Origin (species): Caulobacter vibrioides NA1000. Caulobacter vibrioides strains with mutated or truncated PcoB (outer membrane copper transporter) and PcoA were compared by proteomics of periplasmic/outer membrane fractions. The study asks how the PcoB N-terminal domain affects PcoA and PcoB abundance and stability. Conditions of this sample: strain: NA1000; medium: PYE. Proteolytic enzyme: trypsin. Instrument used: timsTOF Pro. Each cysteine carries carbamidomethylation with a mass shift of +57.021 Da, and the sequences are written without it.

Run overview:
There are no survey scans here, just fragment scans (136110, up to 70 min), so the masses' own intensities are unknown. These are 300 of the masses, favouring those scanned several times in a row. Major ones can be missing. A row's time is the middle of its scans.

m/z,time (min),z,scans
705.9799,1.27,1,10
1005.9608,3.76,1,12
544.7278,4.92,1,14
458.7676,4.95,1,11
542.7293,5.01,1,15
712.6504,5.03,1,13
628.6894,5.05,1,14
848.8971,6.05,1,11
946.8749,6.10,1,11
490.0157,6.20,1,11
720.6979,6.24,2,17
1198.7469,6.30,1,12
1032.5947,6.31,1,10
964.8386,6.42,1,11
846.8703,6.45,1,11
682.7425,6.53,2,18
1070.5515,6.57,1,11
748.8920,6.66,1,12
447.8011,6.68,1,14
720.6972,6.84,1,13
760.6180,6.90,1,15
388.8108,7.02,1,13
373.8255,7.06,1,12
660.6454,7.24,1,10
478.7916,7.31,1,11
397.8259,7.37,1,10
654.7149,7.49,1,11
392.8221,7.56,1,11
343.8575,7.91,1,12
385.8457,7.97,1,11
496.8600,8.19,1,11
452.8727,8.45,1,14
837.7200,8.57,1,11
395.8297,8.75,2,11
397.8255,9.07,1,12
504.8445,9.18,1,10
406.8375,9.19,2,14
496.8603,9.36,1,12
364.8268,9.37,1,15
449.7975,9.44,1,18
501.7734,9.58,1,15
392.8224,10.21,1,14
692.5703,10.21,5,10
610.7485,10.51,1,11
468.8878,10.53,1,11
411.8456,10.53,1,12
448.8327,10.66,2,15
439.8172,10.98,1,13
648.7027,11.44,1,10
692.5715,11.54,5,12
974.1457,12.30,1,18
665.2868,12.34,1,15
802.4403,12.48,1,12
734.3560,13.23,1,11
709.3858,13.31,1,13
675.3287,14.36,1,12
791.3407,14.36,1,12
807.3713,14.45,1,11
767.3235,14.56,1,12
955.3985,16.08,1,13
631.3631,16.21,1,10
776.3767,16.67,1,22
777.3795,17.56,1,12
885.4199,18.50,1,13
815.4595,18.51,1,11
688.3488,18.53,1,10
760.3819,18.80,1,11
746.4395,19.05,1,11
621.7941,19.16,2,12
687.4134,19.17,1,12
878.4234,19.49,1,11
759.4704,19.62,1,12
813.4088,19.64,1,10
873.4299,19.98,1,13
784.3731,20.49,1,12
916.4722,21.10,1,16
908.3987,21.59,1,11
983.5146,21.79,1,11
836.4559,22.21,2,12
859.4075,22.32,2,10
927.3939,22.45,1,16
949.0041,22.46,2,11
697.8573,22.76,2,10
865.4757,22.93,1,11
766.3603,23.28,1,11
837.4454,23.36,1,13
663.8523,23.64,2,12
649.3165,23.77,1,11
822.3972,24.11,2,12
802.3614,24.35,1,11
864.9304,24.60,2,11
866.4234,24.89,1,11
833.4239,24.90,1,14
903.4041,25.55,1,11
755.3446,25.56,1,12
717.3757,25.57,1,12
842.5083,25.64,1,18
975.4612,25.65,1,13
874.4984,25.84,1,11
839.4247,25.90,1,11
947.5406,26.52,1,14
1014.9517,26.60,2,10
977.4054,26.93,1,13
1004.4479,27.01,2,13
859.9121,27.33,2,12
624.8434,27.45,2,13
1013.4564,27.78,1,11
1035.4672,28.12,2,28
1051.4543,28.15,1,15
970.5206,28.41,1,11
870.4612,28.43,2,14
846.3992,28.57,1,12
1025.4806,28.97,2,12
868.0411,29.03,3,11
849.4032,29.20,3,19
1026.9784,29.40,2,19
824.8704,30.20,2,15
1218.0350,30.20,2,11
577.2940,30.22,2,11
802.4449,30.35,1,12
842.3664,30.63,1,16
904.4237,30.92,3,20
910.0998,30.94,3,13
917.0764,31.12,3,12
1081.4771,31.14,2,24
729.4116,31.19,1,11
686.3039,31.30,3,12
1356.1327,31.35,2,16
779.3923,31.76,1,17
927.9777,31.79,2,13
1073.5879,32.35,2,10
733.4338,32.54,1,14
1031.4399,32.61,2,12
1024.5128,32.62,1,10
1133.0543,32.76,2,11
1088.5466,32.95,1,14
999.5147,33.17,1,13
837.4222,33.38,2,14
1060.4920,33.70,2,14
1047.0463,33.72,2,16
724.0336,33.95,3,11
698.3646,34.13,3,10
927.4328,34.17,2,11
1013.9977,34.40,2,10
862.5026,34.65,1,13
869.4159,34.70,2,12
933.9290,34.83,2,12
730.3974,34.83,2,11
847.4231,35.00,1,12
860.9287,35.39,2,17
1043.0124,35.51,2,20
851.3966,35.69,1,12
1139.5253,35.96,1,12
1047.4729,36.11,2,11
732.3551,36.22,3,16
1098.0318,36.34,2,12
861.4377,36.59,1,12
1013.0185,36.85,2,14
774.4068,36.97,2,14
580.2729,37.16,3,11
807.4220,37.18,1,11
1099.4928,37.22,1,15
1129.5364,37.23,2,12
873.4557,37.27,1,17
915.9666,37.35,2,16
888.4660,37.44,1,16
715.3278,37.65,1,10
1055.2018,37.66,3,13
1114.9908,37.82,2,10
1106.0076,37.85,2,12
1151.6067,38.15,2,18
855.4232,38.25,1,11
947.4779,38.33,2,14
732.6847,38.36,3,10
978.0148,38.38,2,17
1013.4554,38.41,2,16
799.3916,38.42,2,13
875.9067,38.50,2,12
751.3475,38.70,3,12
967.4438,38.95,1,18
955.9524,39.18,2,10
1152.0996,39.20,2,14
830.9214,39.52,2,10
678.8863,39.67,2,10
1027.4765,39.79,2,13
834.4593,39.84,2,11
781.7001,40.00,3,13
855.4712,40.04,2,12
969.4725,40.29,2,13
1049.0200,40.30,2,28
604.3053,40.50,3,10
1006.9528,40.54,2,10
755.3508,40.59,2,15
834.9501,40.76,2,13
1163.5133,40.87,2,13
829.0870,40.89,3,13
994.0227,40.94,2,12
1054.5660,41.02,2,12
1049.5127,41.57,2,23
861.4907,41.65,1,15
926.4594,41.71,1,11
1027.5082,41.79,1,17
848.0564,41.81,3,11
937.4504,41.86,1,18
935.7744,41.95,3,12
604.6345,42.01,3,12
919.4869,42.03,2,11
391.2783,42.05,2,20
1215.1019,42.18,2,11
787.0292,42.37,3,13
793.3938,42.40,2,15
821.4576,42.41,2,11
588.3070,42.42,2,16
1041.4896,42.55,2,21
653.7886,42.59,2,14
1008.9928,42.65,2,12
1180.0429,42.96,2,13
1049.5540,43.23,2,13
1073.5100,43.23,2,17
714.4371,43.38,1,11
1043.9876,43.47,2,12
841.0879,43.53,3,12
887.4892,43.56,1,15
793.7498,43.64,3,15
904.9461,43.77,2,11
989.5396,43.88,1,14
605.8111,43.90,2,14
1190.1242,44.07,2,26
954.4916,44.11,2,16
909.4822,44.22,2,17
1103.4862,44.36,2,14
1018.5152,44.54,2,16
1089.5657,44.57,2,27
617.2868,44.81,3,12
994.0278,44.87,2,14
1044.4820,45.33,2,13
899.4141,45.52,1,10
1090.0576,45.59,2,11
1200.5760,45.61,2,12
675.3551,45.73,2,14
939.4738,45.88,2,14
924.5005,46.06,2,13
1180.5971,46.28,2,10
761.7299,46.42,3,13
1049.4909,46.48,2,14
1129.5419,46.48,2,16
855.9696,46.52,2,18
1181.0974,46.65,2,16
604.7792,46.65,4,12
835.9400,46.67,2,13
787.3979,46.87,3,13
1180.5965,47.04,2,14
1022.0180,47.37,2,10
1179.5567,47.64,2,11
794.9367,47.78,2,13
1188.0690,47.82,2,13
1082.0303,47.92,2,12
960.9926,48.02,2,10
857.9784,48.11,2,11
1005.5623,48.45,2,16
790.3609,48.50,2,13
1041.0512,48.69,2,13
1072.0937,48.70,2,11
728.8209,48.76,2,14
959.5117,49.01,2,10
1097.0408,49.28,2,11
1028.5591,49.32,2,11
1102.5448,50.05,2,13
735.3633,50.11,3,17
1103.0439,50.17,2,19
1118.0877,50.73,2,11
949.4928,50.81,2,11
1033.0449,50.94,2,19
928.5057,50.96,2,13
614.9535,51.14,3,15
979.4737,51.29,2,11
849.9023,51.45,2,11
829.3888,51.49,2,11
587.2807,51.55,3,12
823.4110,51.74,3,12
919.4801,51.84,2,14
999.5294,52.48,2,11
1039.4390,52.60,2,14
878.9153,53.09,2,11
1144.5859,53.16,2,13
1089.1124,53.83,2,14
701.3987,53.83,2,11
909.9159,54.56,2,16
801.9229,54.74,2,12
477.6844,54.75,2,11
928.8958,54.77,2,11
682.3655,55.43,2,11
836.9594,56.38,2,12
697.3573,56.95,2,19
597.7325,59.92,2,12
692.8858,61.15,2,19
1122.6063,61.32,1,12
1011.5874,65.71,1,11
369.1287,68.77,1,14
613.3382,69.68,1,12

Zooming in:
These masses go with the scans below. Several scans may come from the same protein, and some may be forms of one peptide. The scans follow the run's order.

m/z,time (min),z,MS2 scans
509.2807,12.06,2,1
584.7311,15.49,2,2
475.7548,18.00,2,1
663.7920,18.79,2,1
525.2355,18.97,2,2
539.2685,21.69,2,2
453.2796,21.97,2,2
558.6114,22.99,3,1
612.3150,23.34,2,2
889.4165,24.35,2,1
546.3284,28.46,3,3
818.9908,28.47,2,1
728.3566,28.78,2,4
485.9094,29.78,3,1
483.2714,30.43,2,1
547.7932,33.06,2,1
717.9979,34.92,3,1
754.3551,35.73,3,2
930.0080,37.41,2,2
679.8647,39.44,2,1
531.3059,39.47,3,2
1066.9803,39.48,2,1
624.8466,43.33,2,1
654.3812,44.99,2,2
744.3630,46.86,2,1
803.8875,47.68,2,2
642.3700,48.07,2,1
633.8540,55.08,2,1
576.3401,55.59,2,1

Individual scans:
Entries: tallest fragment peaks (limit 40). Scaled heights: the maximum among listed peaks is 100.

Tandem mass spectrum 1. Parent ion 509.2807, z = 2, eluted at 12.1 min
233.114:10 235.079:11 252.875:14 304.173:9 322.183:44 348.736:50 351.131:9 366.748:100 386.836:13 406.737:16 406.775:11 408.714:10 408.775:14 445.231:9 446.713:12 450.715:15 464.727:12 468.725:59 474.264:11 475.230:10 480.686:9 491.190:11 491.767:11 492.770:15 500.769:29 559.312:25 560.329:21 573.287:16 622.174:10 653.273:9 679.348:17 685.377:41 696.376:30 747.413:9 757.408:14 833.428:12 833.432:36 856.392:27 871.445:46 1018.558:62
Annotation: y6 at 559.312, y7 at 696.376, y8 at 833.432, b3 at 322.183, b6 at 573.287, b8 at 757.408, b9 at 871.445, y7-NH3 at 679.348, y8-NH3^2 at 408.714, b3-H2O at 304.173, parent-NH3^2 at 500.769
ID: ALHHGGLANK, probability 99%
Source protein: CTP synthase (pyrG, B8GW64)

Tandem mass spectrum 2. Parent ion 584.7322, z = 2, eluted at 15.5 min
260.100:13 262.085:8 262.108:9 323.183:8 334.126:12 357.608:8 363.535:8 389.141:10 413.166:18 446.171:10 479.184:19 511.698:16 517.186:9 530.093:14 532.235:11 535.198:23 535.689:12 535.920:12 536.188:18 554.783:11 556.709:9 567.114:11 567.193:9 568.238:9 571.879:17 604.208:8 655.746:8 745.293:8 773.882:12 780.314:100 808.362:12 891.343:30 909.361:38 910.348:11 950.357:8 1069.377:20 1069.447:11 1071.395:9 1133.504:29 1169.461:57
Annotation: y3 at 334.126, y5 at 568.238, y7 at 780.314, y8 at 909.361, y9 at 1069.377, y9^2 at 535.198, b3 at 389.141, b8 at 950.357, y4-H2O at 413.166, y8-H2O at 891.343, y8-H2O^2 at 446.171, int. EPDH at 479.184
ID: VCEPDHPDAE, probability 99%
Source protein: Ribosomal large subunit pseudouridine synthase C (CCNA_01343, A0A0H3C7P0)

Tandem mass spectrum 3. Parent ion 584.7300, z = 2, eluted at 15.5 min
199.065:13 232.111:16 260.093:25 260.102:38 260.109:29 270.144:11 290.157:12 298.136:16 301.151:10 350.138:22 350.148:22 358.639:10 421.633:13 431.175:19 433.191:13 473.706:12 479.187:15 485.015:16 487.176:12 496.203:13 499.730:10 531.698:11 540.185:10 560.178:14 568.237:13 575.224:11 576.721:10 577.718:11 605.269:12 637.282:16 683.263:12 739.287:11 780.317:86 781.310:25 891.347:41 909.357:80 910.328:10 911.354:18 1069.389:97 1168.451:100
Same precursor as scan 2 and at about the same time. Recurring here: scan 2's y5, y7, y8 and y9.
Annotation: y4 at 431.175, y5 at 568.237, y6 at 683.263, y7 at 780.317, y8 at 909.357, y9 at 1069.389, b2 at 260.109, y8-H2O at 891.347, a2 at 232.111, parent at 1168.451, int. PDH at 350.148, int. EPDH at 479.187
ID: VCEPDHPDAE, probability 99%
Source protein: Ribosomal large subunit pseudouridine synthase C (CCNA_01343, A0A0H3C7P0)

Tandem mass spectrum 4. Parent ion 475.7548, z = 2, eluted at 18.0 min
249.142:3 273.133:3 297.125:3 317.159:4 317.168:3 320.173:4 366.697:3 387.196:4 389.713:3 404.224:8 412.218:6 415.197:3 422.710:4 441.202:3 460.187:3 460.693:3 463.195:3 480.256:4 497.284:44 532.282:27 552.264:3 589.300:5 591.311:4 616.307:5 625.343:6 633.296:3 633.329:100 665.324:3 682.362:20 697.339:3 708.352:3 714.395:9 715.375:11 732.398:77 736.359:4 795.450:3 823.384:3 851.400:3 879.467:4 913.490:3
Annotation: y3 at 404.224, y4 at 532.282, y5 at 633.329, y5^2 at 317.168, y6 at 732.398, y7 at 879.467, y3-NH3 at 387.196, y5-NH3 at 616.307, y6-NH3 at 715.375
ID: AFVTQQTR, probability 99%
Source protein: NrtR DNA-binding winged helix domain-containing protein (CCNA_01517, A0A0H3C851)

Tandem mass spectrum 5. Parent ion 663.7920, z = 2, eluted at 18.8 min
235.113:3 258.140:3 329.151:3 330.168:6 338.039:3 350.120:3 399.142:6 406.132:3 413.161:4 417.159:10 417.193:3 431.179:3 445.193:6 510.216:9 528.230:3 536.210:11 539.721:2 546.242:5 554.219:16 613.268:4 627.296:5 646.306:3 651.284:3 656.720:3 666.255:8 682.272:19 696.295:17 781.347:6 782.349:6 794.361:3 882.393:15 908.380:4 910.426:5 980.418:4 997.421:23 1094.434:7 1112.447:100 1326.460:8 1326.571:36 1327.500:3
Annotation: y4 at 417.159, y5 at 554.219, y6 at 682.272, y7 at 781.347, y8 at 882.393, y9 at 997.421, y10 at 1112.447, y11^2 at 613.268, b3 at 330.168, b4 at 445.193, b5 at 546.242, b8 at 910.426, y5-H2O at 536.210, y10-H2O at 1094.434, b5-H2O at 528.230, b6-H2O at 627.296, parent at 1326.571, int. DDTV at 431.179, y7+i at 782.349
ID: TIDDTVQHPDGE, probability 99%
Source protein: CTP synthase (pyrG, B8GW64)

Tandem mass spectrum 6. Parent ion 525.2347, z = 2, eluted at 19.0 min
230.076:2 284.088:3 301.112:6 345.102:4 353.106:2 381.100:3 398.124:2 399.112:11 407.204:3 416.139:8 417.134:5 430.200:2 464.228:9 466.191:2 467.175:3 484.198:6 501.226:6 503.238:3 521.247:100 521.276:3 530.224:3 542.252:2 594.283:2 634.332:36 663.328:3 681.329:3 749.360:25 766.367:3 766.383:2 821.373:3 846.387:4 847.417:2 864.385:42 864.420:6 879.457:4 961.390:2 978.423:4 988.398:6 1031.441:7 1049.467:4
Annotation: y3 at 407.204, y4 at 464.228, y5 at 521.247, y6 at 634.332, y7 at 749.360, y8 at 864.385, y9 at 978.423, b3 at 301.112, b4 at 416.139, y5-H2O at 503.238, y9-NH3 at 961.390, b3-NH3 at 284.088, b4-H2O at 398.124, b4-NH3 at 399.112, parent at 1049.467, int. ND at 230.076, int. NDD at 345.102
ID: ANDDLGGTMR, probability 99%
Source protein: CTP synthase (pyrG, B8GW64)

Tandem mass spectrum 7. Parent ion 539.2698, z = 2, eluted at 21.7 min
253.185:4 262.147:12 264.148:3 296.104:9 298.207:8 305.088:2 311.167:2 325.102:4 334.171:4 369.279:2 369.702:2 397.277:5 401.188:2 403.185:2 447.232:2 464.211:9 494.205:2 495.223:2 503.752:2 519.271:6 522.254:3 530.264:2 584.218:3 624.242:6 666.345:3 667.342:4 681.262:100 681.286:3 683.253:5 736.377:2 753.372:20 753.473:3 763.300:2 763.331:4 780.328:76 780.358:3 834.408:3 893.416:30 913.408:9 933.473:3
Annotation: y2 at 262.147, y4 at 464.211, y5 at 624.242, y6 at 681.262, y7 at 780.328, y8 at 893.416, y9^2 at 503.752, b3 at 298.207, b4 at 397.277, y7-NH3 at 763.300, parent-H2O^2 at 530.264, int. GCS at 305.088
ID: AIIVGCSDSR, probability 99%
Source protein: carbonic anhydrase (CCNA_03687, A0A0H3CE14)

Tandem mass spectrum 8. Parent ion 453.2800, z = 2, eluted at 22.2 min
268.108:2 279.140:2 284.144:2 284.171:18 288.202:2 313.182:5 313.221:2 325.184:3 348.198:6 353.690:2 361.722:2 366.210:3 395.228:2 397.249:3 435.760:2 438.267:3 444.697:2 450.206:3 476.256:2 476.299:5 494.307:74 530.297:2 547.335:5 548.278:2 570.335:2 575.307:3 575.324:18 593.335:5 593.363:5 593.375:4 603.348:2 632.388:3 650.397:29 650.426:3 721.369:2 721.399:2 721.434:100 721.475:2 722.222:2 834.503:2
Annotation: y2 at 284.171, y4 at 494.307, y5 at 593.375, y6 at 650.397, y7 at 721.434, y4-H2O at 476.299, int. AGVP at 325.184
ID: AIAGVPLHK, probability 99%
Source protein: NrtR DNA-binding winged helix domain-containing protein (CCNA_01517, A0A0H3C851)

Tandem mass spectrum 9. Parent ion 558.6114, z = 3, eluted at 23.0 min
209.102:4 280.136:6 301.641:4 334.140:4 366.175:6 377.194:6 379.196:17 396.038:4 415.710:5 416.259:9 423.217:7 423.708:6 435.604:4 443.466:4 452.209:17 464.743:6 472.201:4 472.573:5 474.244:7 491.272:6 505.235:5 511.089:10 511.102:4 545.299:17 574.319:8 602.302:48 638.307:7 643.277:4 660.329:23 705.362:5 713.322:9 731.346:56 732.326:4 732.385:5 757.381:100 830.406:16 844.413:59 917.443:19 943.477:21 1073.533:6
Annotation: y4 at 416.259, y5 at 545.299, y6 at 660.329, y7 at 757.381, y7^2 at 379.196, y8 at 844.413, y9 at 943.477, b2 at 209.102, b3 at 280.136, b4 at 377.194, b5 at 474.244, b6 at 602.302, b7 at 731.346, b7^2 at 366.175, b8 at 830.406, b8^2 at 415.710, b9 at 917.443, int. PPQE at 452.209, int. PPQEVS at 638.307
ID: AHAPPQEVSPDEALGR, probability 99%
Source protein: carbonic anhydrase (CCNA_03687, A0A0H3CE14)

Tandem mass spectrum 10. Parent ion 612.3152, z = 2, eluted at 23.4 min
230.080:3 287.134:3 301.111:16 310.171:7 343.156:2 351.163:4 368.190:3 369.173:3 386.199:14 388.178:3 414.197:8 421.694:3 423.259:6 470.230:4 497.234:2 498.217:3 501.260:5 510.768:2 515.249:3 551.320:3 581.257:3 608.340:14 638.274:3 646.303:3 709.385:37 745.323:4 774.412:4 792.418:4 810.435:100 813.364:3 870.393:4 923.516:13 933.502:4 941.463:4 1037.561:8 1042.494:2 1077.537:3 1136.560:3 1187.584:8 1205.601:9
Annotation: y2 at 310.171, y3 at 423.259, y4 at 551.320, y5 at 608.340, y6 at 709.385, y7 at 810.435, y8 at 923.516, y9 at 1037.561, b3 at 301.111, b4 at 414.197, b5 at 515.249, y7-H2O at 792.418, y9-NH3^2 at 510.768, b5-H2O at 497.234, b5-NH3 at 498.217, a4 at 386.199, int. TGQ at 287.134
ID: ADNITTGQIYK, probability 99%
Source protein: CTP synthase (pyrG, B8GW64)

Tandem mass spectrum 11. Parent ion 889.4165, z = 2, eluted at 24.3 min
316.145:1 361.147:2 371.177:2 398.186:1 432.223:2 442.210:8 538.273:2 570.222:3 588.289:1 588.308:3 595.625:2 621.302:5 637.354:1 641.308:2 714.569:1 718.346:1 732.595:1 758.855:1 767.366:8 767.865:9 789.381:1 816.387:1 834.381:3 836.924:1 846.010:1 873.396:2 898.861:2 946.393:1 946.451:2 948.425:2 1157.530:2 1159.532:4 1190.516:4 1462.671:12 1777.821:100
Annotation: y3 at 316.145, y6 at 621.302, y11 at 1190.516, b4 at 361.147, b6 at 588.308, b11 at 1157.530, b14 at 1462.671, b15^2 at 767.366, b5-H2O at 442.210, b15-NH3^2 at 758.855, parent at 1777.821, int. PMEPD at 570.222, b15^2+i at 767.865
ID: AMASVKPMEPDPAHAPE, probability 70%
Source protein: carbonic anhydrase (CCNA_03687, A0A0H3CE14), if the peptide is right

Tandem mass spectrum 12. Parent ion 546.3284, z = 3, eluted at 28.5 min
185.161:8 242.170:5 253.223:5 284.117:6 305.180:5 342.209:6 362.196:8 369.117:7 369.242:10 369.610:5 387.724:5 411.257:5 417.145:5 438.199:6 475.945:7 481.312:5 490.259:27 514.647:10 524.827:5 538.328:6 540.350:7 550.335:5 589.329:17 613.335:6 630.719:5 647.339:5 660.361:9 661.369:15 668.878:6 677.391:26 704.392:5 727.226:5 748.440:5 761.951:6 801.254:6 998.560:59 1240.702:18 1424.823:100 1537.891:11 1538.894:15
Annotation: y3 at 305.180, y4 at 362.196, y5 at 490.259, y6 at 589.329, y7 at 660.361, y11 at 998.560, y13 at 1240.702, y14^2 at 677.391, y15 at 1424.823, y16 at 1537.891, b11^2 at 524.827, y14-NH3^2 at 668.878, y15-NH3^2 at 704.392, a2 at 185.161, y16+i at 1538.894
ID: VLALNKPAGLAVQGGTK, probability 99%
Source protein: Pseudouridine synthase (CCNA_02059, A0A0H3C9P6)

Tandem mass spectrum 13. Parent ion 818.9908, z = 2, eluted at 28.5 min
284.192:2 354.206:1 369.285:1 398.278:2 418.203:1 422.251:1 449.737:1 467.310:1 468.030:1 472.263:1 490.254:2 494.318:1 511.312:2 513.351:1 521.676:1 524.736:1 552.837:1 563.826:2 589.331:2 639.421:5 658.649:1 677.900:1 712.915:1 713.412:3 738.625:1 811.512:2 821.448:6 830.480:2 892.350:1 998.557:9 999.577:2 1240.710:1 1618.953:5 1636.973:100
Same neutral mass as scan 12, in a different charge state and at about the same time. The peaks in common include that scan's y5, y6, y11 and y13.
Annotation: y5 at 490.254, y6 at 589.331, y9 at 830.480, y11 at 998.557, y12^2 at 563.826, y13 at 1240.710, y15^2 at 712.915, b3 at 284.192, b6 at 639.421, parent at 1636.973
ID: VLALNKPAGLAVQGGTK, probability 99%
Source protein: Pseudouridine synthase (CCNA_02059, A0A0H3C9P6)

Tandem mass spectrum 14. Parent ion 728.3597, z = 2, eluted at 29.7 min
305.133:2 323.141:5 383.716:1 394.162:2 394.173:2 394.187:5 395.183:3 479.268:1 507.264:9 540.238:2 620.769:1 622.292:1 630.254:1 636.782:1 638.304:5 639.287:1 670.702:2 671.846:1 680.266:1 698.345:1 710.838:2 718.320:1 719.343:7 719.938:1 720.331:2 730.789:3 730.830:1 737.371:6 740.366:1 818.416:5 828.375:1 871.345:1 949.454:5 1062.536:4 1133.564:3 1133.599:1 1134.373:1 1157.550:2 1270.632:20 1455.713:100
Annotation: y6 at 622.292, y7 at 719.343, y8 at 818.416, y9 at 949.454, y10 at 1062.536, y11 at 1133.564, y12 at 1270.632, b3 at 323.141, b4 at 394.187, b5 at 507.264, b6 at 638.304, b7 at 737.371, b3-H2O at 305.133, a5 at 479.268, parent at 1455.713
ID: NAHAIMVPGGFGER, probability 99%
Source protein: CTP synthase (pyrG, B8GW64)

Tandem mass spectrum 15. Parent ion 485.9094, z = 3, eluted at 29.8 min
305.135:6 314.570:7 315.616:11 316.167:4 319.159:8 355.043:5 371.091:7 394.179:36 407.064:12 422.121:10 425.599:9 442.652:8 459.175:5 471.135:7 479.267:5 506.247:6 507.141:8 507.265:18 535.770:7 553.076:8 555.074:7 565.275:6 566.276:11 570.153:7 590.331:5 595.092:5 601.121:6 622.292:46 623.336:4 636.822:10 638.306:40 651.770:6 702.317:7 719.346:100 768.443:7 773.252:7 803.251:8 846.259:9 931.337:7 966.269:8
Same neutral mass as scan 14, in a different charge state and at about the same time. The peaks in common include scan 14's b4, b5, b6, y6 and y7.
Annotation: y5 at 565.275, y6 at 622.292, y7 at 719.346, b4 at 394.179, b5 at 507.265, b6 at 638.306, y7-NH3 at 702.317, b3-H2O at 305.135, a5 at 479.267, int. AIM at 316.167
ID: NAHAIMVPGGFGER, probability 90%
Source protein: CTP synthase (pyrG, B8GW64)

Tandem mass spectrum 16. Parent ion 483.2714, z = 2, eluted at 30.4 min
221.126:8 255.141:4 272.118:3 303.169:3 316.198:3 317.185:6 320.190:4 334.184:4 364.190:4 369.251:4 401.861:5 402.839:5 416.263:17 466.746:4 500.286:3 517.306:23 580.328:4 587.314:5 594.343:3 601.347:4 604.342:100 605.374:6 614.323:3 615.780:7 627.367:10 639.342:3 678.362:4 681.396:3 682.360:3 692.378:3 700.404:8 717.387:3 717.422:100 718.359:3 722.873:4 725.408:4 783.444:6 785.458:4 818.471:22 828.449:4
Annotation: y3 at 416.263, y4 at 517.306, y5 at 604.342, y6 at 717.422, y7 at 818.471, y4-NH3 at 500.286, y5-NH3 at 587.314, y6-NH3 at 700.404, a2 at 221.126
ID: FTLSTLQR, probability 99%
Source protein: NrtR DNA-binding winged helix domain-containing protein (CCNA_01517, A0A0H3C851)

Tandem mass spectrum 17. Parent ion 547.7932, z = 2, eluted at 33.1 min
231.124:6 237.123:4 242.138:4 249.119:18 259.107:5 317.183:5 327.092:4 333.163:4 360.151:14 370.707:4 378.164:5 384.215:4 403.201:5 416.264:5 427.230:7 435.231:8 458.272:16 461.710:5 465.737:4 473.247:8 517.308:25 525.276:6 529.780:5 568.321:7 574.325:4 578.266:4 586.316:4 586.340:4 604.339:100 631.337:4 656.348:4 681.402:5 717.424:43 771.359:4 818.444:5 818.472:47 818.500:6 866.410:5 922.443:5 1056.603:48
Relative to scan 16, this peptide measures about 129.04 Da heavier. The peaks in common include scan 16's y3, y4, y5, y6 and y7.
Annotation: y3 at 416.264, y4 at 517.308, y5 at 604.339, y6 at 717.424, y7 at 818.472, b3 at 378.164, b2-H2O at 259.107, b3-H2O at 360.151
ID: EFTLSTLQR, probability 99%
Source protein: NrtR DNA-binding winged helix domain-containing protein (CCNA_01517, A0A0H3C851)

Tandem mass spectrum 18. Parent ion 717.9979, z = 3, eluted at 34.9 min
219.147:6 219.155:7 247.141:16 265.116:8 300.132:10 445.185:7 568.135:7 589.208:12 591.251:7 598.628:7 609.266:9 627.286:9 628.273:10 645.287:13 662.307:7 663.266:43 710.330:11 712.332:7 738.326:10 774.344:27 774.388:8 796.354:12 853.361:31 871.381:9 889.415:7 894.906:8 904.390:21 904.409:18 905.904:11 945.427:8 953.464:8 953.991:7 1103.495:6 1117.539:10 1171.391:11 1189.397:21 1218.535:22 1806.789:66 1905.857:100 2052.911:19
Annotation: y6 at 774.388, y7 at 889.415, y9 at 1117.539, y15^2 at 853.361, y16 at 1806.789, y17 at 1905.857, y18 at 2052.911, b2 at 247.141, a2 at 219.147, parent-NH3^3 at 712.332
ID: VFVTDDGAETDLDLGHYER, probability 90%
Source protein: CTP synthase (pyrG, B8GW64)

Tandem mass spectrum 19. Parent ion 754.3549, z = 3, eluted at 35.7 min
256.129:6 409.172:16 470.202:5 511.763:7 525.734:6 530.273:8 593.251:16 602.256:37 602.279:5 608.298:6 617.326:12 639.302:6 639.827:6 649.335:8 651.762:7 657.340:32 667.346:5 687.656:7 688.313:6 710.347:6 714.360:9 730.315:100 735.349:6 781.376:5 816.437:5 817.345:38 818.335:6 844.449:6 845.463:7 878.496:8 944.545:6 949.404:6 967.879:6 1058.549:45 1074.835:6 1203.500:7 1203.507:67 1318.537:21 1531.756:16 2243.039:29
Annotation: y4 at 470.202, y6 at 730.315, y7 at 817.345, y7^2 at 409.172, y11 at 1203.507, y11^2 at 602.256, y12 at 1318.537, b5 at 617.326, b7 at 844.449, b9 at 1058.549, b12^2 at 657.340, b14 at 1531.756, y11-H2O^2 at 593.251, int. PGT at 256.129
ID: KLDPYLNVDPGTMSPYQHGE, probability 90%
Source protein: CTP synthase (pyrG, B8GW64)

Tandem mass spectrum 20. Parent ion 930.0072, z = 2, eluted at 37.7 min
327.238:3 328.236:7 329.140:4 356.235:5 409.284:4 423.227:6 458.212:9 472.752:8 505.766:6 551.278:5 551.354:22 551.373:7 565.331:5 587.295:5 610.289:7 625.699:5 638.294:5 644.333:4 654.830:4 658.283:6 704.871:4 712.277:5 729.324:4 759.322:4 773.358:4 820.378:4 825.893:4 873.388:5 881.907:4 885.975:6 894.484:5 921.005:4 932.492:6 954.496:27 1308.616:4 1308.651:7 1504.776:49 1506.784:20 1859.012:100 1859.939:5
Annotation: y9 at 954.496, y12 at 1308.651, y12^2 at 654.830, y14 at 1504.776, y17^2 at 894.484, b6 at 551.354, y17-NH3^2 at 885.975, parent-H2O^2 at 921.005, int. PVPEQ at 551.278
ID: ALGLPVPEQPRPASVEQA, probability 60%
Source protein: Ribosomal large subunit pseudouridine synthase C (CCNA_01343, A0A0H3C7P0), if the peptide is right

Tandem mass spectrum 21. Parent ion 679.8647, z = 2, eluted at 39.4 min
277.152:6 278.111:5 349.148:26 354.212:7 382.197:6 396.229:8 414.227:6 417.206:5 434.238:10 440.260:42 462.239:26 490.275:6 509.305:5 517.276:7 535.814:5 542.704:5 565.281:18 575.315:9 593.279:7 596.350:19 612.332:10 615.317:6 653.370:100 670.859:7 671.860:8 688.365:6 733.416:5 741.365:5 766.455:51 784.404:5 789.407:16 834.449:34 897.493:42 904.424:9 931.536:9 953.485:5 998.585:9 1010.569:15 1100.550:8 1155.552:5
Annotation: y4 at 440.260, y6 at 596.350, y7 at 653.370, y8 at 766.455, y9 at 897.493, y10 at 1010.569, b3 at 278.111, b4 at 349.148, b5 at 462.239, b6 at 593.279, a5 at 434.238, a6 at 565.281, parent-H2O^2 at 670.859
ID: YGGALMLGGVPAPR, probability 99%
Source protein: Ribosomal large subunit pseudouridine synthase C (CCNA_01343, A0A0H3C7P0)

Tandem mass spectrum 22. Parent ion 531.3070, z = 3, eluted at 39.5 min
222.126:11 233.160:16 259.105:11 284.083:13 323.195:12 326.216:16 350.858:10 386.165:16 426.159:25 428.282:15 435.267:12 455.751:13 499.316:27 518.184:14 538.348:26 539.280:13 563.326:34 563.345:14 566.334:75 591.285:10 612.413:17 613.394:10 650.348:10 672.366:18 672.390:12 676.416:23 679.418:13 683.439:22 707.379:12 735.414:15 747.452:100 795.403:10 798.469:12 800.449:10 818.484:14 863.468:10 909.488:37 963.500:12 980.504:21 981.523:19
Annotation: y4 at 428.282, y5 at 499.316, y7 at 683.439, y8 at 798.469, b6 at 566.334, b7 at 679.418, b10 at 980.504
ID: AGRPALLDDAIAPALK, probability 90%
Source protein: NrtR DNA-binding winged helix domain-containing protein (CCNA_01517, A0A0H3C851)

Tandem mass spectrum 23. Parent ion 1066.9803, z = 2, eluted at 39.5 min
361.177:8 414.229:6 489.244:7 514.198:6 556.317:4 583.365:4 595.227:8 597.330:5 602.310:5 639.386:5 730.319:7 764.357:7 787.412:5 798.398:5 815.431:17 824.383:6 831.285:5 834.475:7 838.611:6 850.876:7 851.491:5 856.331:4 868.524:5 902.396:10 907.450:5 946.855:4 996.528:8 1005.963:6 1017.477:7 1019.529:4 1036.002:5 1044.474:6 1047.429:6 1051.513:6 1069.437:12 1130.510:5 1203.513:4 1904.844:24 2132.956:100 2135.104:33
Annotation: y6 at 730.319, y11 at 1203.513, y17 at 1904.844, b4 at 489.244, b5 at 602.310, b7 at 815.431, b7-NH3 at 798.398, parent at 2132.956
ID: LDPYLNVDPGTMSPYQHGE, probability 90%
Source protein: CTP synthase (pyrG, B8GW64)

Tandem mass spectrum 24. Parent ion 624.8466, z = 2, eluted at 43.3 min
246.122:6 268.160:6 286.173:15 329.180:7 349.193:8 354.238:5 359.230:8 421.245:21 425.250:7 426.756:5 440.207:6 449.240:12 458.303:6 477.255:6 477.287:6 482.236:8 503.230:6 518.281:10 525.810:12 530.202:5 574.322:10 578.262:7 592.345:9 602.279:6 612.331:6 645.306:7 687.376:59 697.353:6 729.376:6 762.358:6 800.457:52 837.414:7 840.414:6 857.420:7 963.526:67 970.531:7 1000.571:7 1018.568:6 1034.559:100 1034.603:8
Annotation: y4 at 458.303, y6 at 687.376, y7 at 800.457, y8 at 963.526, y9 at 1034.559, y10^2 at 574.322, b3 at 286.173, b4 at 449.240, b3-H2O at 268.160, a4 at 421.245
ID: TLAYLDNVLAR, probability 99%
Source protein: Probable branched-chain-amino-acid aminotransferase (CCNA_03047, A0A0H3CDT0)

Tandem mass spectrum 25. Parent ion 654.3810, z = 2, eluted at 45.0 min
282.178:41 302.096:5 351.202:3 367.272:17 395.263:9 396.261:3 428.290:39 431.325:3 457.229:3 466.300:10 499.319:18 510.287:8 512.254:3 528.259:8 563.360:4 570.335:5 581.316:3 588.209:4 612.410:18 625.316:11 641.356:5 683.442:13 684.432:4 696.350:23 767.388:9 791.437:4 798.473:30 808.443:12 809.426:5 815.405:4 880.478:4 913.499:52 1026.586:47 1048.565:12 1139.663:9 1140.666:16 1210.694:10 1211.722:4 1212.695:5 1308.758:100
Compared with scan 22, the neutral mass is about 284.15 Da lighter. Recurring here: scan 22's y4, y5, y7 and y8. Moved by the same mass: scan 22's b6 to 282.178 (b3 here), b7 to 395.263 (b4 here), b10 to 696.350 (b7 here).
Annotation: y4 at 428.290, y5 at 499.319, y6 at 612.410, y7 at 683.442, y8 at 798.473, y9 at 913.499, y10 at 1026.586, y11 at 1139.663, y11^2 at 570.335, y12 at 1210.694, b3 at 282.178, b4 at 395.263, b5 at 510.287, b6 at 625.316, b7 at 696.350, b8 at 809.426, b9 at 880.478, b11 at 1048.565, b8-H2O at 791.437, a4 at 367.272, int. DDA at 302.096, int. LLDD at 457.229
ID: PALLDDAIAPALK, probability 99%
Source protein: NrtR DNA-binding winged helix domain-containing protein (CCNA_01517, A0A0H3C851)

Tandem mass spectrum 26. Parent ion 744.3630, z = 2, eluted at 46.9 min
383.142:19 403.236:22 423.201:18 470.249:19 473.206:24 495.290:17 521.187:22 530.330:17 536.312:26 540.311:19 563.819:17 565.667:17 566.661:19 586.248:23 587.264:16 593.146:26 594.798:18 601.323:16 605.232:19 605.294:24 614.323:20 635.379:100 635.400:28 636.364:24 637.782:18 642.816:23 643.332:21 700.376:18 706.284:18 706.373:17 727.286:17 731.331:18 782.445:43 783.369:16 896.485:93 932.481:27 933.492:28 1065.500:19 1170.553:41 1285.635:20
Annotation: y6 at 706.284, y9 at 1065.500, b5 at 536.312, b6 at 635.379, b7 at 782.445, b8 at 896.485, b10 at 1170.553
ID: VPPELVFNCNLGE, probability 98%
Source protein: carbonic anhydrase (CCNA_03687, A0A0H3CE14)

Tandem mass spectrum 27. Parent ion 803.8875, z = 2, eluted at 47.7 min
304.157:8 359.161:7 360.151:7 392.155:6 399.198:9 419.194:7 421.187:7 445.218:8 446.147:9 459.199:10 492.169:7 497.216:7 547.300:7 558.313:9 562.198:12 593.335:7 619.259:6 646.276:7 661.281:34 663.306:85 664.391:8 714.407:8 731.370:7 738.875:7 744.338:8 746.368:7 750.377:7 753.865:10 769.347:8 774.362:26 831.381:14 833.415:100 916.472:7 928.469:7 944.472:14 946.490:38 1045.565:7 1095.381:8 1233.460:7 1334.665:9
Annotation: y2 at 304.157, y3 at 419.194, y5 at 663.306, y7 at 833.415, y8 at 946.490, y9 at 1045.565, b7 at 661.281, b8 at 774.362, b9 at 831.381, b10 at 944.472, y5-NH3 at 646.276, a8 at 746.368, a10 at 916.472, int. PFD at 360.151
ID: MAAGCAVLGLPFDRE, probability 99%
Source protein: Probable branched-chain-amino-acid aminotransferase (CCNA_03047, A0A0H3CDT0)

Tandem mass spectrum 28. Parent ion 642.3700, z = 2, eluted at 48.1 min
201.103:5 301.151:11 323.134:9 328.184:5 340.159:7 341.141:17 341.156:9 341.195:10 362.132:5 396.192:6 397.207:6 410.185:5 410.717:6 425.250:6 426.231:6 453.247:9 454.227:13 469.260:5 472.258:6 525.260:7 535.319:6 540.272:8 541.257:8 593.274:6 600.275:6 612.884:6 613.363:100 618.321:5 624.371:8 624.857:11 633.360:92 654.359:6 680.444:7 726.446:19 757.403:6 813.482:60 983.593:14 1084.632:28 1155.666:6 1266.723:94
Annotation: y5 at 613.363, y6 at 726.446, y7 at 813.482, y9 at 983.593, y10 at 1084.632, y11 at 1155.666, b3 at 301.151, b4-H2O at 340.159, b4-NH3 at 341.141, b5-H2O at 453.247, b5-NH3 at 454.227, b6-H2O at 540.272, b6-NH3 at 541.257, parent-H2O^2 at 633.360
ID: QATGLSLPLLRD, probability 99%
Source protein: NrtR DNA-binding winged helix domain-containing protein (CCNA_01517, A0A0H3C851)

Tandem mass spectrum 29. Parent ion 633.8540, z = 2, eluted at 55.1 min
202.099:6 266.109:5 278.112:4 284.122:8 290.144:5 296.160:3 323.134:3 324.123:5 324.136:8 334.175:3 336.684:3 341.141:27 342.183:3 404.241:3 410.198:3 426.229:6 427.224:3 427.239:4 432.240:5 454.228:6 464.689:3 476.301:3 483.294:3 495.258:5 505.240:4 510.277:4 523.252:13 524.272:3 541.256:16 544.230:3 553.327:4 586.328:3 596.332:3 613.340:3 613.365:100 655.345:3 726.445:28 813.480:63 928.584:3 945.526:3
Compared with scan 28, the neutral mass is about 17.03 Da lighter. Recurring here: scan 28's y5, y6 and y7. Shifted by that mass: scan 28's b3 to 284.122.
Annotation: y2 at 290.144, y5 at 613.365, y6 at 726.445, y7 at 813.480, b3 at 284.122, b4 at 341.141, b5 at 454.228, b6 at 541.256, y5-NH3 at 596.332, y9-H2O^2 at 483.294, b3-H2O at 266.109, b4-H2O at 323.134, b4-NH3 at 324.123, b6-H2O at 523.252, a5 at 426.229
ID: (pyro)-QATGLSLPLLRD, probability 99%
Source protein: NrtR DNA-binding winged helix domain-containing protein (CCNA_01517, A0A0H3C851)

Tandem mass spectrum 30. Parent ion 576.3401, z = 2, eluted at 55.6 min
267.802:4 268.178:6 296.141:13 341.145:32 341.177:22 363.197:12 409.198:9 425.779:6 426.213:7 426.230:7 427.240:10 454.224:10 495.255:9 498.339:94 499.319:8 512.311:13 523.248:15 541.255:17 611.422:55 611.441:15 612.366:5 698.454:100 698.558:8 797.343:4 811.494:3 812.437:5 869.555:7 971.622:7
Against scan 29, the neutral mass is about 115.03 Da lighter. The peaks in common include that scan's b4, b5 and b6. Moved by the same mass: scan 29's y5 to 498.339 (y4 here), y6 to 611.422 (y5 here), y7 to 698.454 (y6 here).
Annotation: y4 at 498.339, y5 at 611.422, y6 at 698.454, b4 at 341.145, b5 at 454.224, b6 at 541.255, y8-H2O^2 at 425.779, y10-NH3^2 at 512.311, b6-H2O at 523.248
ID: (pyro)-QATGLSLPLLR, probability 90%
Source protein: NrtR DNA-binding winged helix domain-containing protein (CCNA_01517, A0A0H3C851)

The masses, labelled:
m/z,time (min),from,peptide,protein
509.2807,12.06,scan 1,ALHHGGLANK,pyrG
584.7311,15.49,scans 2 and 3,VCEPDHPDAE,Ribosomal large subunit pseudouridine synthase C (A0A0H3C7P0)
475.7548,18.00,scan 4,AFVTQQTR,NrtR DNA-binding winged helix domain-containing protein (A0A0H3C851)
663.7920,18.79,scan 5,TIDDTVQHPDGE,pyrG
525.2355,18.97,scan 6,ANDDLGGTMR,pyrG
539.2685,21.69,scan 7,AIIVGCSDSR,carbonic anhydrase (A0A0H3CE14)
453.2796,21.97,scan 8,AIAGVPLHK,NrtR DNA-binding winged helix domain-containing protein (A0A0H3C851)
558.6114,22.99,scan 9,AHAPPQEVSPDEALGR,carbonic anhydrase (A0A0H3CE14)
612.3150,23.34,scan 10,ADNITTGQIYK,pyrG
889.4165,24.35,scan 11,AMASVKPMEPDPAHAPE (uncertain),"carbonic anhydrase (A0A0H3CE14), if the peptide is right"
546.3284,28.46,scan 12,VLALNKPAGLAVQGGTK,Pseudouridine synthase (A0A0H3C9P6)
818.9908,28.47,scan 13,VLALNKPAGLAVQGGTK,Pseudouridine synthase (A0A0H3C9P6)
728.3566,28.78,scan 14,NAHAIMVPGGFGER,pyrG
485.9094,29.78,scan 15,NAHAIMVPGGFGER,pyrG
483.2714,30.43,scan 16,FTLSTLQR,NrtR DNA-binding winged helix domain-containing protein (A0A0H3C851)
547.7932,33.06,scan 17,EFTLSTLQR,NrtR DNA-binding winged helix domain-containing protein (A0A0H3C851)
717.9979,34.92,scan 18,VFVTDDGAETDLDLGHYER,pyrG
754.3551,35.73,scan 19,KLDPYLNVDPGTMSPYQHGE,pyrG
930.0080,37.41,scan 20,ALGLPVPEQPRPASVEQA (uncertain),"Ribosomal large subunit pseudouridine synthase C (A0A0H3C7P0), if the peptide is right"
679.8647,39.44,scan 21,YGGALMLGGVPAPR,Ribosomal large subunit pseudouridine synthase C (A0A0H3C7P0)
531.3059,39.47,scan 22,AGRPALLDDAIAPALK,NrtR DNA-binding winged helix domain-containing protein (A0A0H3C851)
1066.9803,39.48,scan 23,LDPYLNVDPGTMSPYQHGE,pyrG
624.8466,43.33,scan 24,TLAYLDNVLAR,Probable branched-chain-amino-acid aminotransferase (A0A0H3CDT0)
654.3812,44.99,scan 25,PALLDDAIAPALK,NrtR DNA-binding winged helix domain-containing protein (A0A0H3C851)
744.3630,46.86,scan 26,VPPELVFNCNLGE,carbonic anhydrase (A0A0H3CE14)
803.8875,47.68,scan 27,MAAGCAVLGLPFDRE,Probable branched-chain-amino-acid aminotransferase (A0A0H3CDT0)
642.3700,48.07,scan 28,QATGLSLPLLRD,NrtR DNA-binding winged helix domain-containing protein (A0A0H3C851)
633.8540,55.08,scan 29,(pyro)-QATGLSLPLLRD,NrtR DNA-binding winged helix domain-containing protein (A0A0H3C851)
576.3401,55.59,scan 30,(pyro)-QATGLSLPLLR,NrtR DNA-binding winged helix domain-containing protein (A0A0H3C851)

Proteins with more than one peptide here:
- Scans 1, 5, 6, 10, 14, 15, 18, 19 and 23: 8 peptides of CTP synthase (pyrG, B8GW64). These scans cover residues 39-77, 86-96, 284-295, 317-326, 352-365 and 438-447 of its 550 residues.
- Scans 2, 3 and 21: 2 peptides of Ribosomal large subunit pseudouridine synthase C (CCNA_01343, A0A0H3C7P0). These scans cover residues 150-159 and 206-219 of its 270 residues. Scan 20 may belong here too.
- Scans 4, 8, 16, 17, 22, 25, 28, 29 and 30: 8 peptides of NrtR DNA-binding winged helix domain-containing protein (CCNA_01517, A0A0H3C851). These scans cover residues 77-84, 151-166, 269-277, 281-289 and 331-342 of its 342 residues.
- Scans 7, 9 and 26: 3 peptides of carbonic anhydrase (CCNA_03687, A0A0H3CE14). These scans cover residues 73-88 and 122-144 of its 275 residues. Scan 11 may belong here too.
- Scans 24 and 27: 2 peptides of Probable branched-chain-amino-acid aminotransferase (CCNA_03047, A0A0H3CDT0). These scans cover residues 41-55 and 130-140 of its 251 residues.